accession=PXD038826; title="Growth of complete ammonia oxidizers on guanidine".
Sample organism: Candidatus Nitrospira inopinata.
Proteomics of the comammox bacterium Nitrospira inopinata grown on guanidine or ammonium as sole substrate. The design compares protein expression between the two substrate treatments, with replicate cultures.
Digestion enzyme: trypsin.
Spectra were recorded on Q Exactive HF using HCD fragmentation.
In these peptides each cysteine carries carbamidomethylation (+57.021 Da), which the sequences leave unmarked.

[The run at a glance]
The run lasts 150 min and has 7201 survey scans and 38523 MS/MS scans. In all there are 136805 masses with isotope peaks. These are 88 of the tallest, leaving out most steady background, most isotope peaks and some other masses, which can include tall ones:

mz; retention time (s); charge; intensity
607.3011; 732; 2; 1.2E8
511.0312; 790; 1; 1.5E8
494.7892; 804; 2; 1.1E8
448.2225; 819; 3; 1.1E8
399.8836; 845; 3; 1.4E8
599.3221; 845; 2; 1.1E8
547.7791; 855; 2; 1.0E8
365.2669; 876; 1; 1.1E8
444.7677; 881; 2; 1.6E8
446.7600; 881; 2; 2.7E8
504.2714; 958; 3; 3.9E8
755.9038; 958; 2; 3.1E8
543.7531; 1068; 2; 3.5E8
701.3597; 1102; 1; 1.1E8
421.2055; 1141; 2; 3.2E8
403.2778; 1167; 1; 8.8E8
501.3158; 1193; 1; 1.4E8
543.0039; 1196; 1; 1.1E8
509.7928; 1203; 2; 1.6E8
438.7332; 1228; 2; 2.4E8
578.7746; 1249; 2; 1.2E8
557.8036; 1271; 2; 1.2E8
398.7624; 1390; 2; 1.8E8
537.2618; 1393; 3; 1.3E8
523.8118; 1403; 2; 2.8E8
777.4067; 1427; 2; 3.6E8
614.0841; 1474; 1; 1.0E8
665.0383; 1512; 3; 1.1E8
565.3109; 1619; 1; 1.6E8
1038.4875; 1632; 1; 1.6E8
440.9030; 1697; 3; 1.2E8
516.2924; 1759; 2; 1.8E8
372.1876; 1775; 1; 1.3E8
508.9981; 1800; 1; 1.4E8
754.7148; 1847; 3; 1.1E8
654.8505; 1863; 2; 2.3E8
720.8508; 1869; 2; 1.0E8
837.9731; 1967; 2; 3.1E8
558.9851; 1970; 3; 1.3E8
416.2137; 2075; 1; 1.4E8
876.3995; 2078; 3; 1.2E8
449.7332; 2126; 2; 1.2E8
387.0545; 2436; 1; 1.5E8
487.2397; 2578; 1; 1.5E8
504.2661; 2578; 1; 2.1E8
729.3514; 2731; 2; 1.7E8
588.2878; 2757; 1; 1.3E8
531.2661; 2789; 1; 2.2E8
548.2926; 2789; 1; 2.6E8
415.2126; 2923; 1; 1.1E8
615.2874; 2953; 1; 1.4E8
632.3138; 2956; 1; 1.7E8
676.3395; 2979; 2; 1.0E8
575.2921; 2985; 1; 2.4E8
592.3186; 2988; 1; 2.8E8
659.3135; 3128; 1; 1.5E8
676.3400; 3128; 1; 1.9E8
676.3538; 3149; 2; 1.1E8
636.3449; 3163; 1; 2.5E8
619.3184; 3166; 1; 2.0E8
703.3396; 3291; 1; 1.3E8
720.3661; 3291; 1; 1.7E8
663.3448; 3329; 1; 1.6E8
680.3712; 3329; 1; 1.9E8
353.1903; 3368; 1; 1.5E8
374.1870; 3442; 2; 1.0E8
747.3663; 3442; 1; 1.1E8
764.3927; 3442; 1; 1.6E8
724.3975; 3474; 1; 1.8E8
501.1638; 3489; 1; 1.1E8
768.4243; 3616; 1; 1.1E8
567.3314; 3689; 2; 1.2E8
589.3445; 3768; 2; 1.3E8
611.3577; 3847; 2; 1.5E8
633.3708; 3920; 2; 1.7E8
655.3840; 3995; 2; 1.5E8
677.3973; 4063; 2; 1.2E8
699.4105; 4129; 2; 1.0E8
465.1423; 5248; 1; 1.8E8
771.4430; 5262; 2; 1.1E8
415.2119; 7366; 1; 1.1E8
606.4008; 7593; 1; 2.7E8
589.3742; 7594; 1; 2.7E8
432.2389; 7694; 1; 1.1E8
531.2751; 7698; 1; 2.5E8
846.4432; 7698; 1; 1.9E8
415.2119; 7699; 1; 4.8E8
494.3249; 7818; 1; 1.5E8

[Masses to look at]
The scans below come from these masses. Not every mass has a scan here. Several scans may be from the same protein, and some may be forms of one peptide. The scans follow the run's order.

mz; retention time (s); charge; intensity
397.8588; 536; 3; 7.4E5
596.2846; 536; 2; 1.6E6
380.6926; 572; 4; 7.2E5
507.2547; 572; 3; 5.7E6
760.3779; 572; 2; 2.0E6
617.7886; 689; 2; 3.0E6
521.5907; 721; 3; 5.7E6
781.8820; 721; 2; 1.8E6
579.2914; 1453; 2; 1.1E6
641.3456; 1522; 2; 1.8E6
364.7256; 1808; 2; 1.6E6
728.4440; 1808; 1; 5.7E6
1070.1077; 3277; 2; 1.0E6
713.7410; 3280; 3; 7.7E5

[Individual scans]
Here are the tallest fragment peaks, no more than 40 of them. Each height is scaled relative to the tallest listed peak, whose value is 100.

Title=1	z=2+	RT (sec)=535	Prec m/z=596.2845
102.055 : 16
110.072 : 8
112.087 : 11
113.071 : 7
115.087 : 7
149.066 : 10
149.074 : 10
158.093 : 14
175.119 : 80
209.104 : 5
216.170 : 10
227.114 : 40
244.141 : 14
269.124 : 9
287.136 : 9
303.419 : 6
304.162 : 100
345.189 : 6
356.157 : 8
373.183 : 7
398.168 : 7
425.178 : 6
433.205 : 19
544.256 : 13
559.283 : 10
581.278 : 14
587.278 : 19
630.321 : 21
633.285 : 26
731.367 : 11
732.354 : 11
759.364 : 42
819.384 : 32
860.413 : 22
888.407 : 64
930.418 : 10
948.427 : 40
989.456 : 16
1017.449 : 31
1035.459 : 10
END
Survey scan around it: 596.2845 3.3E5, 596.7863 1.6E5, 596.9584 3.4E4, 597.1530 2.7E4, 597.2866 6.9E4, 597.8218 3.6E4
Peptide candidates:
1. SRESVAEEER [0.99]
Annotated peaks: 102.06: immonium E, 112.09: immonium R-NH3, 158.09: y1-NH3, 175.12: y1, 227.11: b2-NH3, 244.14: b2, 287.14: y2-NH3, 304.16: y2, 345.19: a3, 356.16: b3-NH3, 373.18: b3, 433.21: y3, 544.26: y9-NH3++, 559.28: b5, 587.28: precursor-H2O++, 630.32: b6, 633.29: y5, 731.37: a7, 732.35: y6, 759.36: b7, 819.38: y7, 860.41: a8, 888.41: b8, 930.42: y8-H2O, 948.43: y8, 989.46: a9, 1017.45: b9

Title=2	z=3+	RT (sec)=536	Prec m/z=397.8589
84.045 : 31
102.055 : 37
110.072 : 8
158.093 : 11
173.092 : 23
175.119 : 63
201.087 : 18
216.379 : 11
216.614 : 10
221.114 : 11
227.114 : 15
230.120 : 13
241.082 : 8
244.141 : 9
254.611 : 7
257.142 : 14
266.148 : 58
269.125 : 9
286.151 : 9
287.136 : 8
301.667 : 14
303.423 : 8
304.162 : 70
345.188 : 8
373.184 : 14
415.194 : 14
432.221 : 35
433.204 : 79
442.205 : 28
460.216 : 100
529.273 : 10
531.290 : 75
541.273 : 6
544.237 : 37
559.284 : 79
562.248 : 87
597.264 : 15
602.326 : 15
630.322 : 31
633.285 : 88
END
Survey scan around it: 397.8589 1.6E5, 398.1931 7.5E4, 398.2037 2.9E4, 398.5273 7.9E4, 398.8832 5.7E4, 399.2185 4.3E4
The same neutral mass as scan 1, in a different charge state and at about the same time. Recurring here: that scan's b2, b3, b5, b6, y1, y2, y3 and y5.
Peptide candidates:
1. SRESVAEEER [0.99]
Annotated peaks: 84.05: immonium E-H2O, 102.06: immonium E, 158.09: y1-NH3, 173.09: AE-CO internal, 175.12: y1, 201.09: AE internal, 227.11: b2-NH3, 244.14: b2, 286.15: y2-H2O, 287.14: y2-NH3, 304.16: y2, 345.19: a3, 373.18: b3, 415.19: y3-H2O, 432.22: a4, 433.20: y3, 442.21: b4-H2O, 460.22: b4, 531.29: a5, 541.27: b5-H2O, 544.24: y4-H2O, 559.28: b5, 562.25: y4, 602.33: a6, 630.32: b6, 633.29: y5

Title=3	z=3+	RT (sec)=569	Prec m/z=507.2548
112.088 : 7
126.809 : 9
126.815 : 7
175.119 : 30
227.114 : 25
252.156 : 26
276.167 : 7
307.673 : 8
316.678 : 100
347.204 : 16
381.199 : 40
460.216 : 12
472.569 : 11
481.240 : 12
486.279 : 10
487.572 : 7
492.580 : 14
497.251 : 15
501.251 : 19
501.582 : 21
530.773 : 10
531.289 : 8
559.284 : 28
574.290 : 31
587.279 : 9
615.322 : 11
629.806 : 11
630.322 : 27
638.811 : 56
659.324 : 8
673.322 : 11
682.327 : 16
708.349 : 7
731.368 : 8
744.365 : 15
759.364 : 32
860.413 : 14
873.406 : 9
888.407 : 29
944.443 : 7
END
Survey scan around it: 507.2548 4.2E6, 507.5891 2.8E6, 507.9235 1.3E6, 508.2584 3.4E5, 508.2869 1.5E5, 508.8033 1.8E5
Relative to scan 2, the neutral mass is about 328.19 Da heavier. Recurring here: scan 2's b4, b5, b6 and y1.
Peptide candidates:
1. SRESVAEEERATR [0.99]
Annotated peaks: 112.09: immonium R-NH3, 175.12: y1, 227.11: b2-NH3, 252.16: y4++, 276.17: y2, 307.67: y5-H2O++, 316.68: y5++, 347.20: y3, 381.20: y6++, 460.22: b4, 481.24: y8++, 486.28: y4-NH3, 501.25: precursor-H2O+++, 501.58: precursor-NH3+++, 530.77: y9++, 531.29: a5, 559.28: b5, 574.29: y10++, 587.28: b10++, 615.32: y5-NH3, 629.81: y11-H2O++, 630.32: b6, 638.81: y11++, 673.32: b12++, 708.35: y12-NH3++, 731.37: a7, 744.37: y6-NH3, 759.36: b7, 860.41: a8, 873.41: y7-NH3, 888.41: b8, 944.44: y8-NH3

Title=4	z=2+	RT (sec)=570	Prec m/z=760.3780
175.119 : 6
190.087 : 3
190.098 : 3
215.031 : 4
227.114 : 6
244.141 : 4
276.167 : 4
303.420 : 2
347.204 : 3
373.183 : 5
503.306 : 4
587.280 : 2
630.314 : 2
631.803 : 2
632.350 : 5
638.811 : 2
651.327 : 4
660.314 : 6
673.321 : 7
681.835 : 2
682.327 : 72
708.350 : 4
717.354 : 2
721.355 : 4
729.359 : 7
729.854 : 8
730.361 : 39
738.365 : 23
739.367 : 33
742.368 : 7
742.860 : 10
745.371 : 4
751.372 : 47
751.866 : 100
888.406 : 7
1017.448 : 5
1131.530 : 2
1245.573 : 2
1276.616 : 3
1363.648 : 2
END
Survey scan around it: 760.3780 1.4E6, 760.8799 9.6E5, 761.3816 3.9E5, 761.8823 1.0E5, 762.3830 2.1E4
Same neutral mass as scan 3, at another charge and at about the same time. The peaks in common include scan 3's b8, b10++, b12++, y1, y2, y3 and y11++.
Peptide candidates:
1. SRESVAEEERATR [0.99]
Annotated peaks: 175.12: y1, 227.11: b2-NH3, 244.14: b2, 276.17: y2, 347.20: y3, 373.18: b3, 503.31: y4, 587.28: b10++, 632.35: y5, 638.81: y11++, 673.32: b12++, 708.35: y12-NH3++, 751.37: precursor-H2O++, 751.87: precursor-NH3++, 888.41: b8, 1017.45: b9, 1276.62: y11

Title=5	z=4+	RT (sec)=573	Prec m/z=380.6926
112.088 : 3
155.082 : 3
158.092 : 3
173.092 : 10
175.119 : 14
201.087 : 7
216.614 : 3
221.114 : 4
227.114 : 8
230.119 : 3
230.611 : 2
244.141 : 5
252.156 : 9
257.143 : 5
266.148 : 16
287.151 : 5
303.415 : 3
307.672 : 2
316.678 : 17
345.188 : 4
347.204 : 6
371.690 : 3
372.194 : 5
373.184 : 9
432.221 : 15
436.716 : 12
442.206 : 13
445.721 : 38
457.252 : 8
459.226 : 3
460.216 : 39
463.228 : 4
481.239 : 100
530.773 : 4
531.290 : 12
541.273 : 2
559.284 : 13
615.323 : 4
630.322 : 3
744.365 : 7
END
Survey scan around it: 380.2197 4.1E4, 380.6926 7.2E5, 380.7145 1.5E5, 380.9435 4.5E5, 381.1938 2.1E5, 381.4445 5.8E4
The same neutral mass as scan 4, at another charge and at about the same time. Shared peaks include scan 4's b2, b3, y1 and y3.
Peptide candidates:
1. SRESVAEEERATR [0.99]
Annotated peaks: 112.09: immonium R-NH3, 155.08: AT-H2O internal, 158.09: y1-NH3, 173.09: AT internal, 175.12: y1, 201.09: AE internal, 227.11: b2-NH3, 230.61: b4++, 244.14: b2, 252.16: y4++, 307.67: y5-H2O++, 316.68: y5++, 345.19: a3, 347.20: y3, 372.19: y6-H2O++, 373.18: b3, 432.22: a4, 436.72: y7-H2O++, 442.21: b4-H2O, 445.72: y7++, 460.22: b4, 481.24: y8++, 530.77: y9++, 531.29: a5, 541.27: b5-H2O, 559.28: b5, 615.32: y5-NH3, 630.32: b6, 744.37: y6-NH3

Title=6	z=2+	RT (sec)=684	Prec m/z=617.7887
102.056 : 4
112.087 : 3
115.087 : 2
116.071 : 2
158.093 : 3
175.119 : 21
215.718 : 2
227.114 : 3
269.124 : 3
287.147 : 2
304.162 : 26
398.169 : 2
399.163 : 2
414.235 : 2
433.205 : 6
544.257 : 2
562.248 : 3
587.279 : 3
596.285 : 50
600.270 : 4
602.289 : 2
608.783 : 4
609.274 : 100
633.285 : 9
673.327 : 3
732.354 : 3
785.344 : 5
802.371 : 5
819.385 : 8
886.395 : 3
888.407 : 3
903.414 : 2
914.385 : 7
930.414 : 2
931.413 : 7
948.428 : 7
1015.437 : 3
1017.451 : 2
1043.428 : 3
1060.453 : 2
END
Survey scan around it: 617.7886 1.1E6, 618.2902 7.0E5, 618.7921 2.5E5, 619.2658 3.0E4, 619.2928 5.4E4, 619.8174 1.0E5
Against scan 2, this peptide measures about 43.01 Da heavier. Shared peaks include that scan's y1, y2, y3, y4 and y5. Shifted by that mass: that scan's b2 to 287.15, b5 to 602.29, b6 to 673.33.
Peptide candidates:
1. [Carbamyl]-SRESVAEEER [0.85]
Annotated peaks: 102.06: immonium E, 112.09: immonium R-NH3, 158.09: y1-NH3, 175.12: y1, 287.15: b2, 304.16: y2, 399.16: b3-NH3, 433.21: y3, 544.26: y9-NH3++, 562.25: y4, 602.29: b5, 608.78: precursor-H2O++, 609.27: precursor-NH3++, 633.29: y5, 673.33: b6, 732.35: y6, 785.34: b7-NH3, 802.37: b7, 819.39: y7, 903.41: a8, 914.39: b8-NH3, 930.41: y8-H2O, 931.41: b8, 948.43: y8, 1043.43: b9-NH3, 1060.45: b9

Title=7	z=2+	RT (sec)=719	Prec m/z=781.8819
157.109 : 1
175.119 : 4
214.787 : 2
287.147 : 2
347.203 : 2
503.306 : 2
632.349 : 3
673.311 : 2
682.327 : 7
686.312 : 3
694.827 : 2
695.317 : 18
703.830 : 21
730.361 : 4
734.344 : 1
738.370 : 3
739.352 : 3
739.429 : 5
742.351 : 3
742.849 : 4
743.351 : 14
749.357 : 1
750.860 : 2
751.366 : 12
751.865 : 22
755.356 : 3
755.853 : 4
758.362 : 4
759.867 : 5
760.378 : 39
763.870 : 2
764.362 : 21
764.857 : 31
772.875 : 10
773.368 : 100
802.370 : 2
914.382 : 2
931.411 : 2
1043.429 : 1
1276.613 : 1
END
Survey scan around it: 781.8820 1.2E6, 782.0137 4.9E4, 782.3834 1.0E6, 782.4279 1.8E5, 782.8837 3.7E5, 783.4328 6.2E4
Against scan 3, this peptide measures about 43.01 Da heavier. Shared peaks include scan 3's y1 and y3. Moved by the same mass, divided by the ion's charge: that scan's b7 to 802.37, b8 to 931.41, b12++ to 694.83.
Peptide candidates:
1. [Carbamyl]-SRESVAEEERATR [0.60]
Annotated peaks: 157.11: y1-H2O, 175.12: y1, 287.15: b2, 347.20: y3, 503.31: y4, 632.35: y5, 686.31: b12-NH3++, 694.83: b12++, 772.88: precursor-H2O++, 773.37: precursor-NH3++, 802.37: b7, 914.38: b8-NH3, 931.41: b8, 1043.43: b9-NH3, 1276.61: y11

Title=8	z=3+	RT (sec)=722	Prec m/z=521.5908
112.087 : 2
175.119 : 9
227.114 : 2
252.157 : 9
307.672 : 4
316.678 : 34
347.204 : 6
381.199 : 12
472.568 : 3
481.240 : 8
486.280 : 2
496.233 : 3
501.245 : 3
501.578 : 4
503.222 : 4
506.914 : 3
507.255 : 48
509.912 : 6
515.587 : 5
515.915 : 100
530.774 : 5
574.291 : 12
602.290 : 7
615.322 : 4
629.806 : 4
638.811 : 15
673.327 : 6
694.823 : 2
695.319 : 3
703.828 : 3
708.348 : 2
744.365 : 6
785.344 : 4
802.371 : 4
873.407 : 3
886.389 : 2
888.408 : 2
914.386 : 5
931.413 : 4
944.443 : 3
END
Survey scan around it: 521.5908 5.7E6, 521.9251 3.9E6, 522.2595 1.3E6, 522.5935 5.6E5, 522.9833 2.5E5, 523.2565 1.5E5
Relative to scan 3, this peptide measures about 43.01 Da heavier. Shared peaks include scan 3's y3, y4++, y5++, y6++, y8++, y9++, y10++ and y11++. Shifted by that mass: that scan's b4 to 503.22, b5 to 602.29, b6 to 673.33, b7 to 802.37, b8 to 931.41.
Peptide candidates:
1. [Carbamyl]-SRESVAEEERATR [0.70]
Annotated peaks: 112.09: immonium R-NH3, 175.12: y1, 252.16: y4++, 307.67: y5-H2O++, 316.68: y5++, 347.20: y3, 381.20: y6++, 481.24: y8++, 486.28: y4-NH3, 503.22: b4, 515.59: precursor-H2O+++, 515.92: precursor-NH3+++, 530.77: y9++, 574.29: y10++, 602.29: b5, 615.32: y5-NH3, 629.81: y11-H2O++, 638.81: y11++, 673.33: b6, 694.82: b12++, 695.32: b12++ 13C, 708.35: y12-NH3++, 744.37: y6-NH3, 785.34: b7-NH3, 802.37: b7, 873.41: y7-NH3, 914.39: b8-NH3, 931.41: b8, 944.44: y8-NH3

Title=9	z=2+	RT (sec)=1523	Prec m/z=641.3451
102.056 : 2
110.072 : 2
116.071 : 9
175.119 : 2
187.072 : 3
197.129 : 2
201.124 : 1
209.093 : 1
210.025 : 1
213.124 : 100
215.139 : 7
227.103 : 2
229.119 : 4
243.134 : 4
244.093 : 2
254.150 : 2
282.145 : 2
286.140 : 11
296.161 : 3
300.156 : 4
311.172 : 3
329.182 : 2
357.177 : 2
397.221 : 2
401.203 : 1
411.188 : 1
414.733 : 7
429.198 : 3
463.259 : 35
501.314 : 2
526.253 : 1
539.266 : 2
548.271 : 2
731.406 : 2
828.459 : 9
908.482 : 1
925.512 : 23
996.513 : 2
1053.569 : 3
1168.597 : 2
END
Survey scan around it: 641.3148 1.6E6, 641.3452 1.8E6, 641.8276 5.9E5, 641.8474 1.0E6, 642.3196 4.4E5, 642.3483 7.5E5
Peptide candidates:
1. IDGAPPTEVINR [0.99]
Annotated peaks: 102.06: immonium E, 175.12: y1, 201.12: a2, 229.12: b2, 244.09: DGA internal, 286.14: b3, 296.16: PPT internal, 329.18: a4, 357.18: b4, 414.73: y7++, 463.26: y8++, 501.31: y4, 731.41: y6, 828.46: y7, 908.48: y8-NH3, 925.51: y8, 1053.57: y10, 1168.60: y11

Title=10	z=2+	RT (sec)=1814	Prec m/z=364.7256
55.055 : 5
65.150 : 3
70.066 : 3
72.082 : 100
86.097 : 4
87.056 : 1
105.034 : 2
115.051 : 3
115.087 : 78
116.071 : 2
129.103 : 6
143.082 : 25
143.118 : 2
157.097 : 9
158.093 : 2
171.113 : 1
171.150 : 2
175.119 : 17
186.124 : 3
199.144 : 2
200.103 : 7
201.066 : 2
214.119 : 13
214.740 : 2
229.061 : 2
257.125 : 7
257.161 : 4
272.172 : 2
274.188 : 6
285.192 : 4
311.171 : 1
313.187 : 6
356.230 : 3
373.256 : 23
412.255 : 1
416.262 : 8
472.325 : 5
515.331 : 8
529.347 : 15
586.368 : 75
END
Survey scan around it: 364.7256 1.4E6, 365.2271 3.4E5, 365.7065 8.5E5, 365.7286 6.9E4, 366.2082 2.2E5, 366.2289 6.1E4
Peptide candidates:
1. [Carbamyl]-VGGVVVR [0.85]
Annotated peaks: 72.08: immonium V, 87.06: GG-CO internal, 115.05: GG internal, 115.09: a1, 129.10: GV-CO internal, 143.08: b1, 157.10: GV internal, 158.09: y1-NH3, 171.15: VV-CO internal, 175.12: y1, 199.14: VV internal, 200.10: b2, 214.12: GGV internal, 257.13: b3, 257.16: y2-NH3, 274.19: y2, 313.19: GGVV internal, 356.23: y3-NH3, 373.26: y3, 472.33: y4, 529.35: y5, 586.37: y6

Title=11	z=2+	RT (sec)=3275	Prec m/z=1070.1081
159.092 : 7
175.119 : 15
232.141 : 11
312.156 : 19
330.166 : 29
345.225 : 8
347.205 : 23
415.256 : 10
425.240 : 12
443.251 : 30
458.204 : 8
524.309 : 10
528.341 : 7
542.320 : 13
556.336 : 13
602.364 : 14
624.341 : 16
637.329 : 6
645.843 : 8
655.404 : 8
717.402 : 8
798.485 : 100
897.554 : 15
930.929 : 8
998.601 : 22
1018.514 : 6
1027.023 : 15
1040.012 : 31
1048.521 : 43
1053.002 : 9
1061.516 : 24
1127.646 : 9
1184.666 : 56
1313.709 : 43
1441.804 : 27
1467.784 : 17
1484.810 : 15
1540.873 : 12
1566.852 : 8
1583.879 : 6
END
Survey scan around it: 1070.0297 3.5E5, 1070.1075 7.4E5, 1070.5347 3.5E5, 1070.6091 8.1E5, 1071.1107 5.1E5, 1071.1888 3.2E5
Peptide candidates:
1. LSEILVK[Carbamyl]EGETVPVGTVLGR [0.90]
Annotated peaks: 175.12: y1, 232.14: y2, 312.16: b3-H2O, 330.17: b3, 345.23: y3, 415.26: a4, 425.24: b4-H2O, 443.25: b4, 528.34: a5, 556.34: b5, 602.36: y6, 655.40: b6, 798.49: y8, 897.55: y9, 998.60: y10, 1127.65: y11, 1184.67: y12, 1313.71: y13, 1467.78: y14-NH3, 1484.81: y14, 1566.85: y15-NH3, 1583.88: y15

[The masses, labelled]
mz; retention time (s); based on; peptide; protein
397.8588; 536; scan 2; SRESVAEEER; Dihydrolipoamide acetyltransferase component of pyruvate dehydrogenase complex (A0A0S4KWC8)
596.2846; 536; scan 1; SRESVAEEER; Dihydrolipoamide acetyltransferase component of pyruvate dehydrogenase complex (A0A0S4KWC8)
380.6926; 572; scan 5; SRESVAEEERATR; Dihydrolipoamide acetyltransferase component of pyruvate dehydrogenase complex (A0A0S4KWC8)
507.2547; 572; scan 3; SRESVAEEERATR; Dihydrolipoamide acetyltransferase component of pyruvate dehydrogenase complex (A0A0S4KWC8)
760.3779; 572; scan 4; SRESVAEEERATR; Dihydrolipoamide acetyltransferase component of pyruvate dehydrogenase complex (A0A0S4KWC8)
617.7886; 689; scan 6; [Carbamyl]-SRESVAEEER; Dihydrolipoamide acetyltransferase component of pyruvate dehydrogenase complex (A0A0S4KWC8)
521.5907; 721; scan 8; [Carbamyl]-SRESVAEEERATR (uncertain); Dihydrolipoamide acetyltransferase component of pyruvate dehydrogenase complex (A0A0S4KWC8), if the peptide is right
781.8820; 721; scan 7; [Carbamyl]-SRESVAEEERATR (uncertain); Dihydrolipoamide acetyltransferase component of pyruvate dehydrogenase complex (A0A0S4KWC8), if the peptide is right
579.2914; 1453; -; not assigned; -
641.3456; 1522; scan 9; IDGAPPTEVINR; Dihydrolipoamide acetyltransferase component of pyruvate dehydrogenase complex (A0A0S4KWC8)
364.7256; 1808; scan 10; [Carbamyl]-VGGVVVR; Dihydrolipoamide acetyltransferase component of pyruvate dehydrogenase complex (A0A0S4KWC8)
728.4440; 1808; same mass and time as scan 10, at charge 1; [Carbamyl]-VGGVVVR; Dihydrolipoamide acetyltransferase component of pyruvate dehydrogenase complex (A0A0S4KWC8)
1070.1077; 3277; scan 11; LSEILVK[Carbamyl]EGETVPVGTVLGR; Dihydrolipoamide acetyltransferase component of pyruvate dehydrogenase complex (A0A0S4KWC8)
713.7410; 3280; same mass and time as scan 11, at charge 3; LSEILVK[Carbamyl]EGETVPVGTVLGR; Dihydrolipoamide acetyltransferase component of pyruvate dehydrogenase complex (A0A0S4KWC8)

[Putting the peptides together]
- Scans 1, 2, 3, 4, 5, 6, 9, 10 and 11: 5 peptides of Dihydrolipoamide acetyltransferase component of pyruvate dehydrogenase complex (NITINOP_0947, A0A0S4KWC8, Candidatus Nitrospira). These scans cover residues 56-107 of its 401 residues. Scans 7 and 8 may belong here too.